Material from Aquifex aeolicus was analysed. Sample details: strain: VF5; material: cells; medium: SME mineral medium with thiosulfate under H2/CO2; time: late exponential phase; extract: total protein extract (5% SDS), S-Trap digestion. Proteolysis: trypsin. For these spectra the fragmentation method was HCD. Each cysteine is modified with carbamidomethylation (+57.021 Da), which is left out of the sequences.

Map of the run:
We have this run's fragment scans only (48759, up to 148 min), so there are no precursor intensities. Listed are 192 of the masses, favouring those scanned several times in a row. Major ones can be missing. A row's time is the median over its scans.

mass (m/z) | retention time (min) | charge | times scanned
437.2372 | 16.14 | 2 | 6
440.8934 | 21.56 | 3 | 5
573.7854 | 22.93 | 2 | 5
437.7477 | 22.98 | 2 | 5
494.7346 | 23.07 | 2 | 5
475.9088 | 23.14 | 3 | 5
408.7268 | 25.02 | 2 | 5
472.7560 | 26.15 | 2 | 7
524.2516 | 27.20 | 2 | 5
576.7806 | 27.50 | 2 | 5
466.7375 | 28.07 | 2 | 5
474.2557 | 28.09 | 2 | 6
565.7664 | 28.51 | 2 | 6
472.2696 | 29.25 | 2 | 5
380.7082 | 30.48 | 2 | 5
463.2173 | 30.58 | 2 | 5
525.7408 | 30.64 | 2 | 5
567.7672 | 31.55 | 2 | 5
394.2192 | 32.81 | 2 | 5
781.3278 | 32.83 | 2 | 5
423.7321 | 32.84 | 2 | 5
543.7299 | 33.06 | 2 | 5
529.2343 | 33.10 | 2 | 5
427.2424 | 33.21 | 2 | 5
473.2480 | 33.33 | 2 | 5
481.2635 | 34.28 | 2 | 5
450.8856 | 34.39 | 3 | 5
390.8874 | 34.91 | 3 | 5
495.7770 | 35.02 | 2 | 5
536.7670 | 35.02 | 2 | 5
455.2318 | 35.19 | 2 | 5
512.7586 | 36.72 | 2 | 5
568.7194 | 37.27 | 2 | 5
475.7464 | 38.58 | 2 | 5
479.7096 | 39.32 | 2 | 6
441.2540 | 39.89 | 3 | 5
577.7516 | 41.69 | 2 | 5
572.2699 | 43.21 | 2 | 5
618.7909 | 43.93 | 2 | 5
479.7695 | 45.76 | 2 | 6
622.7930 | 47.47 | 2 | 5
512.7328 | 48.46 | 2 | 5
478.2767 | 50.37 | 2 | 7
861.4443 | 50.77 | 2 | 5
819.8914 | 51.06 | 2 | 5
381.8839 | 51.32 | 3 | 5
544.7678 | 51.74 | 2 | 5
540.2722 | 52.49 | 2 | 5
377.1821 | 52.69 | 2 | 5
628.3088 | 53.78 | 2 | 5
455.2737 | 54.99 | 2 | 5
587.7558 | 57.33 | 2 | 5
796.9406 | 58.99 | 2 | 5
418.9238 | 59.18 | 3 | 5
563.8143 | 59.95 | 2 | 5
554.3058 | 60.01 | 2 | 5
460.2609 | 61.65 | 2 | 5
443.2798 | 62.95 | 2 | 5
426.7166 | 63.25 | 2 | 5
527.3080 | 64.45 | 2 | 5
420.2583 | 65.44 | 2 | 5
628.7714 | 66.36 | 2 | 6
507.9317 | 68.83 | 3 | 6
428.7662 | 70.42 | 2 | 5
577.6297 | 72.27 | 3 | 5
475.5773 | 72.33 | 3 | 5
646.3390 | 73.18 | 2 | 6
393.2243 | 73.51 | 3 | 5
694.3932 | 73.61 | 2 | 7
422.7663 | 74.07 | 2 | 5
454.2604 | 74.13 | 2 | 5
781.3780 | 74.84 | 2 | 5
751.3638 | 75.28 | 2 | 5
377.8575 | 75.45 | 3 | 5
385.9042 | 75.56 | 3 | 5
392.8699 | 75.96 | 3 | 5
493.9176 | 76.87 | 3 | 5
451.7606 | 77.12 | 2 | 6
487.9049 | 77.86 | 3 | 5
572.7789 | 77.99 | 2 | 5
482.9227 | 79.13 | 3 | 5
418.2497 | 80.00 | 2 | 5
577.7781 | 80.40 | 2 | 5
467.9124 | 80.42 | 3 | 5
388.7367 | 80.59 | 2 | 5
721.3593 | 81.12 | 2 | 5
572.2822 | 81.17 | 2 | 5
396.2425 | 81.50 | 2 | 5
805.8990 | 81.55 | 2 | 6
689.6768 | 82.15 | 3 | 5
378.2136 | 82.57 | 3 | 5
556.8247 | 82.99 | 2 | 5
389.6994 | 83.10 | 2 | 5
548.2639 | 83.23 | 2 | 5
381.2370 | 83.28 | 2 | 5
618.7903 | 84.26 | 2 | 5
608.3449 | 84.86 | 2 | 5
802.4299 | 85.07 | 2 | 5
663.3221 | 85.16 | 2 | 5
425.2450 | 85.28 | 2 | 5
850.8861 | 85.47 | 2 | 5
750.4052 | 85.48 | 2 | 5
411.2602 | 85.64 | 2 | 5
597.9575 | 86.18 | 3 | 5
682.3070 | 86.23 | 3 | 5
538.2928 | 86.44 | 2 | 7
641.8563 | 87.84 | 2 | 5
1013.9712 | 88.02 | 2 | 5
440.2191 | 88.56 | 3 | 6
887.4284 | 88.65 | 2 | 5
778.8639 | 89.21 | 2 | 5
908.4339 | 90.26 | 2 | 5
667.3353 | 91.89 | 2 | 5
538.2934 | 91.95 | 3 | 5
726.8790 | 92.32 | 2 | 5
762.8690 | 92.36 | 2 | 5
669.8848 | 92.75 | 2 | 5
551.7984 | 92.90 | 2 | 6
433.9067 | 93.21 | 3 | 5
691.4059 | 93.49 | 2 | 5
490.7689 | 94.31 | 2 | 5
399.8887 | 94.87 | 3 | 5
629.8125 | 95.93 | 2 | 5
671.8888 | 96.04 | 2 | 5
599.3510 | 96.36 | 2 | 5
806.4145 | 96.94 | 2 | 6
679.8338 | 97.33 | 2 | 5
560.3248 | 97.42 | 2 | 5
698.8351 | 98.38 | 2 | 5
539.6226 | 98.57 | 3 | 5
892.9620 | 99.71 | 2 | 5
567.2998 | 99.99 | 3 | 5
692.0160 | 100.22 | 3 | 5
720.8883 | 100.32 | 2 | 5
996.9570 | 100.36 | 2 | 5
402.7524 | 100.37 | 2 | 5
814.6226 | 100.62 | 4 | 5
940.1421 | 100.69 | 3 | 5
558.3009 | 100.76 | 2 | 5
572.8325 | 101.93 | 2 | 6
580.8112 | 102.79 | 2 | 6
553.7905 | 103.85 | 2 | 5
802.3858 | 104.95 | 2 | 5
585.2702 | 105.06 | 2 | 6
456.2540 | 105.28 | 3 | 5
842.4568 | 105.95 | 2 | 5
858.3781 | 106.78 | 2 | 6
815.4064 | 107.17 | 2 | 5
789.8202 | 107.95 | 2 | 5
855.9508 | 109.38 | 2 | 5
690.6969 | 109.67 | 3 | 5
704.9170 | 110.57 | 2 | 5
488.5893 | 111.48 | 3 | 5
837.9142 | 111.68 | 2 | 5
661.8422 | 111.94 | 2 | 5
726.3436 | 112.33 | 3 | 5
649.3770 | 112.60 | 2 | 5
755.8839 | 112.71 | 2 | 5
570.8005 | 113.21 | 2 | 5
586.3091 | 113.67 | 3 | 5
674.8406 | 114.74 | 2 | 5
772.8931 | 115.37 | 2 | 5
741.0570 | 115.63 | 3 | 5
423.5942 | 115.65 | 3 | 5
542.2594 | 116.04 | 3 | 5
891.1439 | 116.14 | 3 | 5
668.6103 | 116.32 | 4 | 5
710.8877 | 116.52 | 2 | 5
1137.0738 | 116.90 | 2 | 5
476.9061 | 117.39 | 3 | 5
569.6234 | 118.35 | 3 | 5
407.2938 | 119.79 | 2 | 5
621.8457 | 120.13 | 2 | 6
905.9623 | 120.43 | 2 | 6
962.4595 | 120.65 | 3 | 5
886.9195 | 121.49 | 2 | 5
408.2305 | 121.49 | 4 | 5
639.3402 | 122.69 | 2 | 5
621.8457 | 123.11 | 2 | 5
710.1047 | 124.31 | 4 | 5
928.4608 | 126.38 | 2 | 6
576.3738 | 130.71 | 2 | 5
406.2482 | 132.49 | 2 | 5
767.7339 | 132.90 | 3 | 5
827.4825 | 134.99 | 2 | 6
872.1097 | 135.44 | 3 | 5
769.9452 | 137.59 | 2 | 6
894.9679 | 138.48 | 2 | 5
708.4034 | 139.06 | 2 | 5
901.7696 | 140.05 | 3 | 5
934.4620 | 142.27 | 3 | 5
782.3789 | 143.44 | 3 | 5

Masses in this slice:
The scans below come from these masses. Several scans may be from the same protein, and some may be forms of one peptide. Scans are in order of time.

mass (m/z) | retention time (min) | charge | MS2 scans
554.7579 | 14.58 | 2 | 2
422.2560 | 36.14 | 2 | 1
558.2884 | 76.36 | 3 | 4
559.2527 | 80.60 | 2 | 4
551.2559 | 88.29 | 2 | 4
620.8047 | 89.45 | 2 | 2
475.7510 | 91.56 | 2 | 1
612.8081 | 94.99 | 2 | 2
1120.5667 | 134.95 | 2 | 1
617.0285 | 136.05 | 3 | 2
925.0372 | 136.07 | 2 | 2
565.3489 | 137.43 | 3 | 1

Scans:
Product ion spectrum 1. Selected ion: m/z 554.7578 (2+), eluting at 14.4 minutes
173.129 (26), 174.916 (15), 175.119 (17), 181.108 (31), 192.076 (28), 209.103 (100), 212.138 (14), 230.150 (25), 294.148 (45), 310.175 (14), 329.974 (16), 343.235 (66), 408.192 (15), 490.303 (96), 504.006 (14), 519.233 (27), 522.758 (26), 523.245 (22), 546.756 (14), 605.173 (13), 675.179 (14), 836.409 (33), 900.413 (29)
Peak identities:
mz,ion
209.10,b2
181.11,a2
900.41,y7
519.23,y8++
522.76,p-CH4SO++
310.18,y2
Interpretation: AHESM[+15.9949]LNYK - fairly high

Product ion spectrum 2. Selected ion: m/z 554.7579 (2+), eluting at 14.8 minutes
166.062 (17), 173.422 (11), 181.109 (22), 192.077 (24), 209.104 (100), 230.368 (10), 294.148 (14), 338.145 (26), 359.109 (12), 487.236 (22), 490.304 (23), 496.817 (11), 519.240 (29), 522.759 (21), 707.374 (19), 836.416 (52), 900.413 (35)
Same precursor as scan 1 and at about the same time. Shared peaks include scan 1's b2, y7 and y8++.
Peak identities:
mz,ion
209.10,b2
836.42,y7-CH4SO
900.41,y7
519.24,y8++
338.15,b3
181.11,a2
522.76,p-CH4SO++
707.37,y6-CH4SO
Interpretation: AHESM[+15.9949]LNYK - fairly high

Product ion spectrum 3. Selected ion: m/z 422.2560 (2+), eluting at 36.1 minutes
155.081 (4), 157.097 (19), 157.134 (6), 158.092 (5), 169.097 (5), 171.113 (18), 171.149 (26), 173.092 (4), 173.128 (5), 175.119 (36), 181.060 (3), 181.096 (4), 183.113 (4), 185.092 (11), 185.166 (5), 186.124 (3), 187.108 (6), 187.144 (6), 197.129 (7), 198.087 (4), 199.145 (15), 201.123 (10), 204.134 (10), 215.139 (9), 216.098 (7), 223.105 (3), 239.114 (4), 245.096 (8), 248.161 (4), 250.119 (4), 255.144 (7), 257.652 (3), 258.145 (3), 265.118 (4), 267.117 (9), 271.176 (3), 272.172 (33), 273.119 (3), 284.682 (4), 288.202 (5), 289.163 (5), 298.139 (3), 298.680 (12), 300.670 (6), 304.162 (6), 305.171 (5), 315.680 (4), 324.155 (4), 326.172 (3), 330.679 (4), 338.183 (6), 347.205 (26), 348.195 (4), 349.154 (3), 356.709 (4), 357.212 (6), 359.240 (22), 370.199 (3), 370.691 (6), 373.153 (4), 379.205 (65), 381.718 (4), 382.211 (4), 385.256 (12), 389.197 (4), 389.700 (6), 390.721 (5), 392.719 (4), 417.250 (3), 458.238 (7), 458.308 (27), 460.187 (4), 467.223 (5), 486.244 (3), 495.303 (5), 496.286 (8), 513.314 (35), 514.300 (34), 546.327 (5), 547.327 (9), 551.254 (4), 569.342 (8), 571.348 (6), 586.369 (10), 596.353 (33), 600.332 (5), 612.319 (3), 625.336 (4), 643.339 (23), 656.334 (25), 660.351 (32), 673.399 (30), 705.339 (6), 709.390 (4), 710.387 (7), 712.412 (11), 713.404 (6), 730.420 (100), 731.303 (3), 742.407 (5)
Peak identities:
mz,ion
730.42,y7
175.12,y1
673.40,y6
458.31,y4
359.24,y3
171.11,b2
712.41,y7-H2O
586.37,y5
569.34,y5-NH3
158.09,y1-NH3
288.20,y2
356.71,y7-H2O++
258.15,b3
273.12,int(GSQ)
271.18,y2-NH3
Interpretation: IGSQVAIR - high

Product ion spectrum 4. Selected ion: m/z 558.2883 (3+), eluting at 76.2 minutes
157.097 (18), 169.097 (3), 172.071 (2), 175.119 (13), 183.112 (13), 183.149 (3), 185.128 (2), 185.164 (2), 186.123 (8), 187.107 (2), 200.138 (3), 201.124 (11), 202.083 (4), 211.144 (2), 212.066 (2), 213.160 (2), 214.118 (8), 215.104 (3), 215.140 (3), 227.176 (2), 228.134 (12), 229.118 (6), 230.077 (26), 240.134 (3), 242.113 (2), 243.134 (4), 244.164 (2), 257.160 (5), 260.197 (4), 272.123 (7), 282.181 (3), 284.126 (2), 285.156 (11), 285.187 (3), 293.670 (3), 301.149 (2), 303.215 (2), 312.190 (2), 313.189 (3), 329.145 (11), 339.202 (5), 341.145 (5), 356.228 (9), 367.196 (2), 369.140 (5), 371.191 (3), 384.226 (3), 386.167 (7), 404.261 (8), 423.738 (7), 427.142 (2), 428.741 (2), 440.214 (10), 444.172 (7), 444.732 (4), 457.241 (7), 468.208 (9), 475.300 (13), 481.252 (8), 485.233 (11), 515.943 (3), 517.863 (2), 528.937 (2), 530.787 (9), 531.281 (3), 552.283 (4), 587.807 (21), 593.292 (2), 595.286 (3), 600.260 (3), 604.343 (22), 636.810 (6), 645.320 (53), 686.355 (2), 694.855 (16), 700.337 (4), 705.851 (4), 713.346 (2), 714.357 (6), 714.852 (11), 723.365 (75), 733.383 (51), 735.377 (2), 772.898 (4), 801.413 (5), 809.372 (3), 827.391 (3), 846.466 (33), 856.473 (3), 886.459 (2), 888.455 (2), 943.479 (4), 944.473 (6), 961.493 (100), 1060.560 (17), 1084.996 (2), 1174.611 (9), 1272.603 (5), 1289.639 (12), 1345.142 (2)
Peak identities:
mz,ion
961.49,y8
723.37,y13++
645.32,y11++
733.38,y6
846.47,y7
230.08,int(DN)
604.34,y5
587.81,y10++
157.10,int(GV)
1060.56,y9
694.86,y12++
475.30,y4
175.12,y1
228.13,b3
1289.64,y11
285.16,b4
714.85,y13-NH3++
329.15,int(VDN)
201.12,int(DI-CO)
356.23,a5
530.79,y9++
1174.61,y10
186.12,int(NV-CO)
481.25,y8++
214.12,int(NV)
404.26,y3
272.12,int(GVD)
444.17,int(DNVD)
386.17,int(GVDN)
423.74,y7++
636.81,y11-NH3++
229.12,int(DI)
714.36,y13-H2O++
944.47,y8-NH3
801.41,y15++
1272.60,y11-NH3
257.16,a4
943.48,y8-H2O
243.13,int(IE)
552.28,p-H2O+++
772.90,y14++
202.08,int(DN-CO)
827.39,b9
215.10,int(VD)
595.29,b7-H2O
371.19,int(VGVD)
215.14,int(IE-CO)
809.37,b9-H2O
200.14,a3
293.67,y5-H2O++
384.23,b5
313.19,int(GVGV)
187.11,int(VD-CO)
303.22,y2
367.20,y6++
Interpretation: AGVGVDNVDIEEATKR - high

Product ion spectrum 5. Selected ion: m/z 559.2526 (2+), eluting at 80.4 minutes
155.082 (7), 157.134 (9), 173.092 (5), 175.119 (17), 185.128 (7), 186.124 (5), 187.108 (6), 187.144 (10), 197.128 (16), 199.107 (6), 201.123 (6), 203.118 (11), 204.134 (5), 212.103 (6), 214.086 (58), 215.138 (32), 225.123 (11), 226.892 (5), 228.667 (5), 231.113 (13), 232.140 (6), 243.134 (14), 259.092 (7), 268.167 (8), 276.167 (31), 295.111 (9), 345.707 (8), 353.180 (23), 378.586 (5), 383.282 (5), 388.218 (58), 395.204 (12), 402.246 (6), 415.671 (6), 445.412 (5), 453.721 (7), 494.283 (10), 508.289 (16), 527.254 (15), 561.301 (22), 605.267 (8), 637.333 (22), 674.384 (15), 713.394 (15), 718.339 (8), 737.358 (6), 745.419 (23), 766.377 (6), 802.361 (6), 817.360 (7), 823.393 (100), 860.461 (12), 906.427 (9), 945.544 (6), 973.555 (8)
Peak identities:
mz,ion
823.39,y7
637.33,y5
175.12,y1
508.29,y4
527.25,p-CH4SO++
231.11,b2-CH4SO
395.20,y3
295.11,b2
906.43,y8-CH4SO
766.38,y6
232.14,y2
Interpretation: FM[+15.9949]GEELYGR - high

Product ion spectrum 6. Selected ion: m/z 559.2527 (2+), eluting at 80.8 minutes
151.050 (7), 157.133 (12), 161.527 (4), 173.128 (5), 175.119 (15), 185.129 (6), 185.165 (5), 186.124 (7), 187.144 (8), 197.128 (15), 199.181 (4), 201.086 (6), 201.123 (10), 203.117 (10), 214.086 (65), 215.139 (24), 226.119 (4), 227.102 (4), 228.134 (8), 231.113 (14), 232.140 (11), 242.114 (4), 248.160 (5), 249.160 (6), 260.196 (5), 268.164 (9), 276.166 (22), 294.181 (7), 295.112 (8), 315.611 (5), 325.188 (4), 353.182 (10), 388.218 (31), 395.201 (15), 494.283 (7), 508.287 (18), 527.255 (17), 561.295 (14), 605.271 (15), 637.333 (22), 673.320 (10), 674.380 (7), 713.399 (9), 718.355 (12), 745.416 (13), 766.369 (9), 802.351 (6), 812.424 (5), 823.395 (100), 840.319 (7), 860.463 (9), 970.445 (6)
Same precursor as scan 5 and at about the same time. Recurring here: scan 5's b2, y1, y2, y3, y4, y5, y6 and y7.
Peak identities:
mz,ion
823.40,y7
637.33,y5
508.29,y4
527.26,p-CH4SO++
395.20,y3
175.12,y1
231.11,b2-CH4SO
232.14,y2
766.37,y6
295.11,b2
Interpretation: FM[+15.9949]GEELYGR - high

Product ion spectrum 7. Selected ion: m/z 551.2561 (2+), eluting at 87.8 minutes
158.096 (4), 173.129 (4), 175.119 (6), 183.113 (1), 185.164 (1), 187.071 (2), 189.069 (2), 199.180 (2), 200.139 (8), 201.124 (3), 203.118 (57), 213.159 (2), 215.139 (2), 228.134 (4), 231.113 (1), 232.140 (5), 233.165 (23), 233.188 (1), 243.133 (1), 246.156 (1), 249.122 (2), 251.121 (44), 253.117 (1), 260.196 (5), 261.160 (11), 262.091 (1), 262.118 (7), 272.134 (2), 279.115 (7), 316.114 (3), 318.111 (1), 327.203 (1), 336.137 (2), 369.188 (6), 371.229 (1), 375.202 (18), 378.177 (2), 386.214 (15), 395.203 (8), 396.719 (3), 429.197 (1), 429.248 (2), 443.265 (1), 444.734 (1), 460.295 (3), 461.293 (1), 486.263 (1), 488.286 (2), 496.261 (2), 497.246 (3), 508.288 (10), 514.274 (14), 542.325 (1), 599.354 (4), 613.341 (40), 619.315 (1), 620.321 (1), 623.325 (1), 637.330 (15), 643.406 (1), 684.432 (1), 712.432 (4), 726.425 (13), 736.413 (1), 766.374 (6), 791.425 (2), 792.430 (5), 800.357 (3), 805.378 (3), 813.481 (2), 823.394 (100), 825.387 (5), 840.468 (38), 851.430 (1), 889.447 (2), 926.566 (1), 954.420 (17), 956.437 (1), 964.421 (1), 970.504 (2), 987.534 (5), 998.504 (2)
Against scan 5, this peptide measures about 15.99 Da lighter. The peaks in common include scan 5's y1, y2, y3, y4, y5, y6 and y7. Moved by the same mass: that scan's b2 to 279.12.
Peak identities:
mz,ion
823.39,y7
251.12,a2
637.33,y5
508.29,y4
395.20,y3
279.12,b2
175.12,y1
766.37,y6
232.14,y2
805.38,y7-H2O
316.11,int(GEE)
336.14,b3
378.18,y3-NH3
429.20,int(GEEL)
619.32,y5-H2O
318.11,int(MGE)
Interpretation: FMGEELYGR - high
Likely also present: LFNIVQPNR (2+), giving b2 261.16, b3 375.20, y3 386.21, b4 488.29, y4 514.27, y5 613.34, y6 726.43, y7 840.47, y8 987.53

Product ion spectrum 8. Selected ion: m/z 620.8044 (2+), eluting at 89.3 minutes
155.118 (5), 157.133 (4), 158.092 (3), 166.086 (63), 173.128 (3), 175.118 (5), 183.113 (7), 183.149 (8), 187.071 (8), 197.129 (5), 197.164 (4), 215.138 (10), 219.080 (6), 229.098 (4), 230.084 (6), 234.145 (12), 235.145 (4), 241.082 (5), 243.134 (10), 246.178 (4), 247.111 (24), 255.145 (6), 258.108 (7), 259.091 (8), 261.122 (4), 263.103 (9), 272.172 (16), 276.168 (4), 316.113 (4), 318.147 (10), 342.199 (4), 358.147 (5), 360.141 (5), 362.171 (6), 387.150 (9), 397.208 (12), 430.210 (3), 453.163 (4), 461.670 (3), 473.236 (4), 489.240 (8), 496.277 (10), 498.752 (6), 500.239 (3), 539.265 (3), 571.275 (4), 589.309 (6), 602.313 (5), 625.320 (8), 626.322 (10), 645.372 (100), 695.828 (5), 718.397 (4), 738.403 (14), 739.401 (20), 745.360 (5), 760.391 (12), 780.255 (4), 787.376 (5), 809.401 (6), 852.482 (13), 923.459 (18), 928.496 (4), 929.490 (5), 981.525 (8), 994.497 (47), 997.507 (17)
Peak identities:
mz,ion
645.37,y5
994.50,y8
247.11,b2
923.46,y7
272.17,y2
760.39,y6
318.15,b3
489.24,y8-NH3++
183.11,b2-CH4SO
255.15,y2-NH3
175.12,y1
571.28,y9++
229.10,b2-H2O
158.09,y1-NH3
Interpretation: VM[+15.9949]AYDPYIPR - high

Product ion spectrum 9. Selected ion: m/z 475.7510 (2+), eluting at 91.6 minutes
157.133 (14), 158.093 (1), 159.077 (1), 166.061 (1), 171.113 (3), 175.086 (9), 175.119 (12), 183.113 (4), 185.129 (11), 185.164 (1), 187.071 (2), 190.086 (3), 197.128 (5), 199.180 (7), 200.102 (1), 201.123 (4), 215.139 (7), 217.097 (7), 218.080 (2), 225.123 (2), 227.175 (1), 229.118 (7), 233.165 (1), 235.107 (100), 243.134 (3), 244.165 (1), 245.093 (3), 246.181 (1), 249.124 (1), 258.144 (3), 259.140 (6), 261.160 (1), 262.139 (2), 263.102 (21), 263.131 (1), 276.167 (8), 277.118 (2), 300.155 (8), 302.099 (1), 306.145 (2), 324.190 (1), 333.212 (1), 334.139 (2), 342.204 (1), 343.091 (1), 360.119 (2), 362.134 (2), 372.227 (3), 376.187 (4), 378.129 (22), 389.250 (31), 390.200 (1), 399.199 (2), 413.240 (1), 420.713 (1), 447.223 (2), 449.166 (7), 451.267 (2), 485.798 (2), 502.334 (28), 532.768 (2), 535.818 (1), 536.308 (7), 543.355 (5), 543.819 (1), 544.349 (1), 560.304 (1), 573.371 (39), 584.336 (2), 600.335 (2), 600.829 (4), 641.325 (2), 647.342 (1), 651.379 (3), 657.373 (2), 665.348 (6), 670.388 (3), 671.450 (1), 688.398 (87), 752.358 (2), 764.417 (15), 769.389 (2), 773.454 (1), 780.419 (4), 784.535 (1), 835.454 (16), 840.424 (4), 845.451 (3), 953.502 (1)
Peak identities:
mz,ion
235.11,a2
688.40,y6
573.37,y5
389.25,y3
502.33,y4
378.13,b3
263.10,b2
175.12,y1
276.17,y2
300.16,int(DAI)
199.18,int(II-CO)
449.17,b4
215.14,int(IT)
259.14,y2-NH3
197.13,int(IT-H2O)
372.23,y3-NH3
245.09,b2-H2O
670.39,y6-H2O
447.22,int(FDAI)
360.12,b3-H2O
187.07,int(DA)
334.14,int(FDA)
158.09,y1-NH3
159.08,int(DA-CO)
227.18,int(II)
Interpretation: DFDAIITR - high
Likely also present: IAVEFLEK (2+), giving b2 185.13, b4 413.24, y4 536.31, b5 560.30, y5 665.35, y6 764.42, y7 835.45

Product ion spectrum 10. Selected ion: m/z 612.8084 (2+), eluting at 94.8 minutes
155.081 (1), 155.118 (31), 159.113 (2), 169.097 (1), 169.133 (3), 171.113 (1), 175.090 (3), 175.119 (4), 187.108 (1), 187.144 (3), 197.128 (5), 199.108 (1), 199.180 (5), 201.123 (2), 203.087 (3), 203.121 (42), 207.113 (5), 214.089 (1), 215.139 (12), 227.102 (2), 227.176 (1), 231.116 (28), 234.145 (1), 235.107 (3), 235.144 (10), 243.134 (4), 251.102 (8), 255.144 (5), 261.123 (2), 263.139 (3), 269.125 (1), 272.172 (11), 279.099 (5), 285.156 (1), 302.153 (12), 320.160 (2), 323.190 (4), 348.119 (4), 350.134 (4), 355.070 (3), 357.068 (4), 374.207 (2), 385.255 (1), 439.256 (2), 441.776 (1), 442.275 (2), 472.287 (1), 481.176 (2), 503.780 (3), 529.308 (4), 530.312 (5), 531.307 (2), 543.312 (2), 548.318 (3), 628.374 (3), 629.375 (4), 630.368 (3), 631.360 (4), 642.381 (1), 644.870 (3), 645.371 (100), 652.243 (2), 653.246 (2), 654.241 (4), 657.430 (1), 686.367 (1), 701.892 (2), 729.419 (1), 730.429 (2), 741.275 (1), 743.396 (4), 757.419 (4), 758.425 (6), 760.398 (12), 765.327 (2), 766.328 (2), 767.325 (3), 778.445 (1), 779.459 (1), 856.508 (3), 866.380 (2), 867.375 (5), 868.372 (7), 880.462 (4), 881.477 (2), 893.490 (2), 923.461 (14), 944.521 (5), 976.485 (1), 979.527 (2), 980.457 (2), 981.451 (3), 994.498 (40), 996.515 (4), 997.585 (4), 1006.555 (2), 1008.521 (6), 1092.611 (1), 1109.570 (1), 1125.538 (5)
Against scan 8, the neutral mass is about 15.99 Da lighter. The peaks in common include that scan's y1, y2, y5, y6, y7 and y8. Moved by the same mass: scan 8's b2 to 231.12, b3 to 302.15.
Peak identities:
mz,ion
645.37,y5
203.12,a2
994.50,y8
231.12,b2
923.46,y7
760.40,y6
302.15,b3
272.17,y2
251.10,int(YD-CO)
530.31,y4-H2O
207.11,int(AY-CO)
1125.54,y9
255.14,y2-NH3
279.10,int(YD)
323.19,y5++
175.12,y1
350.13,int(AYD)
203.09,int(MA)
235.11,int(AY)
548.32,y4
175.09,int(MA-CO)
261.12,int(PY)
481.18,int(MAYD)
374.21,int(PYI)
976.49,y8-H2O
385.26,y3
Interpretation: VMAYDPYIPR - high

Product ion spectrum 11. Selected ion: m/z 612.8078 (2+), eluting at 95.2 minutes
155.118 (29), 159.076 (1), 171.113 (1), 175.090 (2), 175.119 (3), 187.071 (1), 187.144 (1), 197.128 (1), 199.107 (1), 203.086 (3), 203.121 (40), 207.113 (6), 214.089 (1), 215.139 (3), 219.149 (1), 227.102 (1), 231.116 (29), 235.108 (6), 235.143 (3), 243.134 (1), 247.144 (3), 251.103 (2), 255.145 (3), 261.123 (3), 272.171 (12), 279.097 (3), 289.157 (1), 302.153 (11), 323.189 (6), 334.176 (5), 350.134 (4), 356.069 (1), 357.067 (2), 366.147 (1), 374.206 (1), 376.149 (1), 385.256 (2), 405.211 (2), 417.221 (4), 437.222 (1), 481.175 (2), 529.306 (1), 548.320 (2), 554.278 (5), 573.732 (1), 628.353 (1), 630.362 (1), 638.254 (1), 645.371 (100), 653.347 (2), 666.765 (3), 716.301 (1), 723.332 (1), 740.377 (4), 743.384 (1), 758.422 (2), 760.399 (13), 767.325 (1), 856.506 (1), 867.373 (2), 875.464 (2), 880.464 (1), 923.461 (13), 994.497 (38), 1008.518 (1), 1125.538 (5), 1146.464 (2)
Same precursor as scan 10 and at about the same time. Shared peaks include that scan's y3, y4, y5, y5++, y6, y7, y8 and y9.
Peak identities:
mz,ion
645.37,y5
203.12,a2
994.50,y8
231.12,b2
923.46,y7
760.40,y6
272.17,y2
302.15,b3
207.11,int(AY-CO)
235.11,int(AY)
323.19,y5++
1125.54,y9
350.13,int(AYD)
255.15,y2-NH3
203.09,int(MA)
175.12,y1
279.10,int(YD)
261.12,int(PY)
175.09,int(MA-CO)
548.32,y4
481.18,int(MAYD)
251.10,int(YD-CO)
385.26,y3
374.21,int(PYI)
366.15,int(MAY)
376.15,int(YDP)
Interpretation: VMAYDPYIPR - high

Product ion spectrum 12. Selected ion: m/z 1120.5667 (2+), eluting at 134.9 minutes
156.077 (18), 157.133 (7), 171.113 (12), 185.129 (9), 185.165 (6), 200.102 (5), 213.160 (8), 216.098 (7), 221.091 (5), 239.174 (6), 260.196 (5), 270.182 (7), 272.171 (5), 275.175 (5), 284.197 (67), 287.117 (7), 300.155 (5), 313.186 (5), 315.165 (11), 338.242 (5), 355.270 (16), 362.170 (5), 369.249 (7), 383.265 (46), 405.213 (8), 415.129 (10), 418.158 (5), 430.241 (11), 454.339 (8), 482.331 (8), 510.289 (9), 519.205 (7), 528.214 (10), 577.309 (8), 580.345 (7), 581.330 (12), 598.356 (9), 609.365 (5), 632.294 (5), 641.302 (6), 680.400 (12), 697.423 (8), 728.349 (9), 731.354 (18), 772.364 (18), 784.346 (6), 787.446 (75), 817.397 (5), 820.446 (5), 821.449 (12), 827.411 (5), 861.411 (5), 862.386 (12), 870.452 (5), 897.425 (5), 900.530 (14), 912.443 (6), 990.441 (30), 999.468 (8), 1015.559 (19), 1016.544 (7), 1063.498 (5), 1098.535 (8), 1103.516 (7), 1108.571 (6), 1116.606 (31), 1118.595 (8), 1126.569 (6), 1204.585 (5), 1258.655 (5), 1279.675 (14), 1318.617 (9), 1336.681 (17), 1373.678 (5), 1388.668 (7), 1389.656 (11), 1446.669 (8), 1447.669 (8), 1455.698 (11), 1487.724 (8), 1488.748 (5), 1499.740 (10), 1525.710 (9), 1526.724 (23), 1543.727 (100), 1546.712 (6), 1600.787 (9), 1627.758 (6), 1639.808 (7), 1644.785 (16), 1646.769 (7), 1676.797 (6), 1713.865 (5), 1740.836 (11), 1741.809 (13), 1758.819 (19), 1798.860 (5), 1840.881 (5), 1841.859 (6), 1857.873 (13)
Peak identities:
mz,ion
1543.73,y15
284.20,b3
383.27,b4
990.44,y9
1758.82,y17
156.08,y1
772.36,y15++
1644.79,y16
355.27,a4
1857.87,y18
1741.81,y17-NH3
862.39,y7
680.40,b7-NH3
171.11,b2
315.17,int(VNT)
1389.66,y13
1525.71,y15-H2O
1318.62,y12
1447.67,y14 isotope
1446.67,y14
697.42,b7
482.33,b5
454.34,a5
213.16,int(LV)
287.12,y2
1103.52,y10
519.21,y4
216.10,int(NT)
185.17,int(LV-CO)
1627.76,y16-NH3
313.19,int(VVN)
632.29,y5
1204.59,y11
418.16,y3
1840.88,y18-NH3
Interpretation: GILVVNTPGANTIGATELTMMH - fairly high

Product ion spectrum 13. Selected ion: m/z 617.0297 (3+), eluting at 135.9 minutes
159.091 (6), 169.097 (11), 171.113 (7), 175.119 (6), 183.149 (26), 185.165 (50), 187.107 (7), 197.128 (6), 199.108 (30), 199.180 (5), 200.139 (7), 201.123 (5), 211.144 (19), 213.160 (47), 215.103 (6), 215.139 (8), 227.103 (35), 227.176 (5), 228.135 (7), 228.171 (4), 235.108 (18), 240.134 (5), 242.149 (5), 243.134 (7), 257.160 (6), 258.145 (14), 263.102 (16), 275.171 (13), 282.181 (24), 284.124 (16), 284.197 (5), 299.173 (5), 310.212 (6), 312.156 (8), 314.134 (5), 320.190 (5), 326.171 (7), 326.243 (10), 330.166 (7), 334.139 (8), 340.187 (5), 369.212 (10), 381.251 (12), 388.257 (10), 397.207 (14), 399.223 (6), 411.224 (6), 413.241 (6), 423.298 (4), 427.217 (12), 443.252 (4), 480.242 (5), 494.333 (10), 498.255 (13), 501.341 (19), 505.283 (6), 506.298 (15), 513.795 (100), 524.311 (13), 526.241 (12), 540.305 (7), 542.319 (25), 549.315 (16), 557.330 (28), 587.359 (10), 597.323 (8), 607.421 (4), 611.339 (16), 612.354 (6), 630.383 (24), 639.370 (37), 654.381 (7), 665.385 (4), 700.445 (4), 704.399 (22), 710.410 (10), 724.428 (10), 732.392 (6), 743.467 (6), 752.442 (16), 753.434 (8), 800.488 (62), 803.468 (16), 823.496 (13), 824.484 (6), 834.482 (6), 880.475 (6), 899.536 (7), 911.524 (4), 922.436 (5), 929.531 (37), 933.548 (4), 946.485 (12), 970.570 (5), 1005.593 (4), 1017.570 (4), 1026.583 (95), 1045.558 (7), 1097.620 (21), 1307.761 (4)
Peak identities:
mz,ion
513.80,y9++
1026.58,y9
800.49,y7
185.17,a2
213.16,b2
639.37,b6
929.53,y8
227.10,int(PE)
199.11,int(PE-CO)
183.15,int(PI-CO)
542.32,b5
630.38,y5
282.18,int(PIA)
1097.62,y10
501.34,y4
211.14,int(PI)
284.12,int(PEG)
549.32,y10++
397.21,int(DPIA)
258.15,y2-NH3
823.50,b8
275.17,y2
524.31,b5-H2O
427.22,int(ITDP)
169.10,int(AP)
326.24,b3
388.26,y3
215.14,int(IT)
312.16,int(ITD-H2O)
326.17,int(DPI)
243.13,int(IE)
330.17,int(ITD)
654.38,y12++
171.11,int(GI)
540.31,y10-H2O++
413.24,int(GIEL)
505.28,y9-NH3++
257.16,y2-H2O
411.22,int(IAPE)
743.47,y6
197.13,int(IT-H2O)
199.18,int(LI-CO)
242.15,int(LQ)
227.18,int(LI)
314.13,int(TDP)
1307.76,y12
911.52,y8-H2O
443.25,int(LITD)
Interpretation: VLITDPIAPEGIELLQK - high

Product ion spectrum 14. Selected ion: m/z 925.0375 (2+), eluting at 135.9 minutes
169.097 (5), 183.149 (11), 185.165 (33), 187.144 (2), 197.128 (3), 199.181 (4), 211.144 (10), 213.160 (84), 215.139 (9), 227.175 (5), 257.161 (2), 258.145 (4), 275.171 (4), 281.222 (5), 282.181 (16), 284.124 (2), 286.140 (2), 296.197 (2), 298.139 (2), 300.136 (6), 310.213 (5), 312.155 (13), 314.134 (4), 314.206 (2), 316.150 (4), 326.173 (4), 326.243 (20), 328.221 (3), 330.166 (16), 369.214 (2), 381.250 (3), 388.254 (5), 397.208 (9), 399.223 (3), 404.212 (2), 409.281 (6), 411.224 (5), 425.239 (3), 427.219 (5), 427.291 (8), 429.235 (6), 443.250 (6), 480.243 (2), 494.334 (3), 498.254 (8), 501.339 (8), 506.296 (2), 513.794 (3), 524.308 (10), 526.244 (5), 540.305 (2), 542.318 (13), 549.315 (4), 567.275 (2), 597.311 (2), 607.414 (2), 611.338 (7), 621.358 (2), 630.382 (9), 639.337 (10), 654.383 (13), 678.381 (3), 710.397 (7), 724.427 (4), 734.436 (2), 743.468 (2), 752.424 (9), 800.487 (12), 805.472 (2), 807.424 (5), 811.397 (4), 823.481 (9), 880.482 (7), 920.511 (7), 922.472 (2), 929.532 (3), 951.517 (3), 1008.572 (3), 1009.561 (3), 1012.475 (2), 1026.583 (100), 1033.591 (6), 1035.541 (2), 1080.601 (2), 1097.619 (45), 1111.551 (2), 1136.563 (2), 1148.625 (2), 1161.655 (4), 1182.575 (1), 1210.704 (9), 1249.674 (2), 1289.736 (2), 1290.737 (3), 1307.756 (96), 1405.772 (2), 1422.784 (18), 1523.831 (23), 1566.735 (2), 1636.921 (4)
The same neutral mass as scan 13, in a different charge state and at about the same time. Shared peaks include scan 13's y7, y8, y9, y9++, y10, y10++, y12 and y12++.
Peak identities:
mz,ion
1026.58,y9
1307.76,y12
213.16,b2
1097.62,y10
185.17,a2
1523.83,y14
326.24,b3
1422.78,y13
330.17,int(ITD)
282.18,int(PIA)
312.16,int(ITD-H2O)
654.38,y12++
542.32,b5
800.49,y7
183.15,int(PI-CO)
211.14,int(PI)
524.31,b5-H2O
639.34,int(PEGIEL)
215.14,int(IT)
397.21,int(DPIA)
630.38,y5
1210.70,y11
427.29,b4
501.34,y4
443.25,int(LITD)
409.28,b4-H2O
427.22,int(ITDP)
227.18,int(LI)
169.10,int(AP)
411.22,int(IAPE)
388.25,y3
310.21,int(LIT-H2O)
275.17,y2
326.17,int(DPI)
1636.92,y15
258.15,y2-NH3
314.13,int(TDP)
199.18,int(LI-CO)
549.32,y10++
197.13,int(IT-H2O)
1008.57,y9-H2O
513.79,y9++
1290.74,y12-NH3
1009.56,y9-NH3
328.22,int(LIT)
929.53,y8
284.12,int(PEG)
298.14,int(APE)
257.16,y2-H2O
1289.74,y12-H2O
621.36,b6-H2O
187.14,int(IT-CO)
540.31,y10-H2O++
743.47,y6
1080.60,y10-NH3
Interpretation: VLITDPIAPEGIELLQK - high

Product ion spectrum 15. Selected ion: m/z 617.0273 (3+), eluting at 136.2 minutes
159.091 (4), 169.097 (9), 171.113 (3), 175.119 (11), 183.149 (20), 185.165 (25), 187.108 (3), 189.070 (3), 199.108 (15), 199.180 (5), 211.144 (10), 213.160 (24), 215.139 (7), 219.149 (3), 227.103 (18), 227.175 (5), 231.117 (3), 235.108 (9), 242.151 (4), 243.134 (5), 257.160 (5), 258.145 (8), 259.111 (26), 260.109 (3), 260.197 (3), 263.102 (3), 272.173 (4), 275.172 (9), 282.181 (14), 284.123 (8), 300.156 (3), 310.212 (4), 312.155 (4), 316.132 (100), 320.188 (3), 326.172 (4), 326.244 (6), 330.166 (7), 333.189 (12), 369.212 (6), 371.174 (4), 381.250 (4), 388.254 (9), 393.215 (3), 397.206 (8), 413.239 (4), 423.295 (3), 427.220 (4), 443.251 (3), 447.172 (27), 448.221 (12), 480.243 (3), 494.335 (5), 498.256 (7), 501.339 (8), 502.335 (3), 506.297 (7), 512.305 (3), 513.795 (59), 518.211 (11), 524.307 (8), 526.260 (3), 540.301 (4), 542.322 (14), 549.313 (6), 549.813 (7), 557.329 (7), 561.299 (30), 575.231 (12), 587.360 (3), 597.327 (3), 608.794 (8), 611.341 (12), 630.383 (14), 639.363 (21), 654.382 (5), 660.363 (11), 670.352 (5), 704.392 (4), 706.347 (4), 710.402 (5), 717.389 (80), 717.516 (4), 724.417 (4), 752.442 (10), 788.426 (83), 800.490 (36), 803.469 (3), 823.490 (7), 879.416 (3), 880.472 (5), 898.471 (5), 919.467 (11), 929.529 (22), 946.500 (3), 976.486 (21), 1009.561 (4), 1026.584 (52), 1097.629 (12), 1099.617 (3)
Same neutral mass as scan 14, in a different charge state and at about the same time. Recurring here: scan 14's y5, y7, y8, y9, y9++, y10, y10++ and y12++.
Peak identities:
mz,ion
513.80,y9++
1026.58,y9
800.49,y7
185.17,a2
213.16,b2
929.53,y8
542.32,b5
630.38,y5
282.18,int(PIA)
1097.63,y10
388.25,y3
275.17,y2
284.12,int(PEG)
397.21,int(DPIA)
258.15,y2-NH3
501.34,y4
524.31,b5-H2O
823.49,b8
330.17,int(ITD)
549.81,y10++ isotope
326.24,b3
549.31,y10++
654.38,y12++
257.16,y2-H2O
413.24,int(GIEL)
427.22,int(ITDP)
326.17,int(DPI)
1009.56,y9-NH3
312.16,int(ITD-H2O)
443.25,int(LITD)
300.16,int(EGI)
Interpretation: VLITDPIAPEGIELLQK - high

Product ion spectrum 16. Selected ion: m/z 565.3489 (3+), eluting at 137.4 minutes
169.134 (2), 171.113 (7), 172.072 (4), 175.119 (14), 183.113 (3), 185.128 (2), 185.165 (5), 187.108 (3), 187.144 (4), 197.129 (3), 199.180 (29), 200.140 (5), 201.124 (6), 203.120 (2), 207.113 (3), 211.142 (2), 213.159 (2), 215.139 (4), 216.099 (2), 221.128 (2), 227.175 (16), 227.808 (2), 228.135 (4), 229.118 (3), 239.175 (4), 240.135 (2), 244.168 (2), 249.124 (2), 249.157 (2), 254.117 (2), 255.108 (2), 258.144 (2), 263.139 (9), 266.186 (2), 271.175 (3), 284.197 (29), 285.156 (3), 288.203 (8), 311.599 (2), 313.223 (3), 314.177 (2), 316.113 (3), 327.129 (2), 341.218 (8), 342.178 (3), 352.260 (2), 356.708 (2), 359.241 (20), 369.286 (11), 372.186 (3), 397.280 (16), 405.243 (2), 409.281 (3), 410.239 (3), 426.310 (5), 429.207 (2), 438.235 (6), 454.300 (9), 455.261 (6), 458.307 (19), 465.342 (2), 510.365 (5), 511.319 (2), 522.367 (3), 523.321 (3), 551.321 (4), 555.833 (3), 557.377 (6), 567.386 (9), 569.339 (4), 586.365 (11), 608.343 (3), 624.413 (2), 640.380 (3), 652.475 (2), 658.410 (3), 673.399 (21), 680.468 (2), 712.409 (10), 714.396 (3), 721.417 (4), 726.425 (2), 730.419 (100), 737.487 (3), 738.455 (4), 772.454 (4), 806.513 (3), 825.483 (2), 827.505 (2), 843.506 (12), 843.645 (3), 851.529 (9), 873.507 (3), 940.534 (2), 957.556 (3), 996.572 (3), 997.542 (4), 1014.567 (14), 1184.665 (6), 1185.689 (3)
Against scan 3, this peptide measures about 850.53 Da heavier. Recurring here: scan 3's y1, y2, y3, y4, y5, y6 and y7.
Peak identities:
mz,ion
730.42,y7
199.18,a2
284.20,b3
673.40,y6
359.24,y3
458.31,y4
397.28,b4
227.18,b2
175.12,y1
1014.57,y10
843.51,y8
586.37,y5
369.29,a4
712.41,y7-H2O
851.53,b9
567.39,b6
288.20,y2
341.22,int(GIIG)
171.11,int(LG)
1184.67,y12
200.14,int(NI-CO)
510.37,b5
997.54,y10-NH3
228.14,int(NI)
172.07,int(GN)
569.34,y5-NH3
957.56,y9
271.18,y2-NH3
640.38,y13-H2O++
285.16,int(LGN)
342.18,int(GLGN)
737.49,b8
372.19,int(NIGS)
216.10,int(SQ)
680.47,b7
652.48,a7
258.14,int(IGS)
185.13,int(AI)
240.14,int(IGS-H2O)
266.19,b3-H2O
356.71,y7-H2O++
Interpretation: ILGIIGLGNIGSQVAIR - high

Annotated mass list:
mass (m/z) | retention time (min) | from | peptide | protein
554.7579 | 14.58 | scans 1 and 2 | AHESM[+15.9949]LNYK | serA
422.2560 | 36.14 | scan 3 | IGSQVAIR | serA
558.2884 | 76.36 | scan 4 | AGVGVDNVDIEEATKR | serA
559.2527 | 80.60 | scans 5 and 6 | FM[+15.9949]GEELYGR | serA
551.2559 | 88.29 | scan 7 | FMGEELYGR | serA
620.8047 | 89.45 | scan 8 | VM[+15.9949]AYDPYIPR | serA
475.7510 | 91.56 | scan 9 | DFDAIITR | serA
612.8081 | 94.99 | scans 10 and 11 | VMAYDPYIPR | serA
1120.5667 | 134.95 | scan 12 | GILVVNTPGANTIGATELTMMH | serA
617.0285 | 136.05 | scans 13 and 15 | VLITDPIAPEGIELLQK | serA
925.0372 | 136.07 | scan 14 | VLITDPIAPEGIELLQK | serA
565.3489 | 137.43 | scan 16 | ILGIIGLGNIGSQVAIR | serA

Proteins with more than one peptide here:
- Scans 1, 2, 3, 4, 5, 6, 7, 8, 9, 10, 11, 12, 13, 14, 15 and 16: 9 peptides of D-3-phosphoglycerate dehydrogenase (serA, O67741). These scans cover residues 4-20, 43-50, 72-109, 120-128, 134-159 and 167-176 of its 533 residues.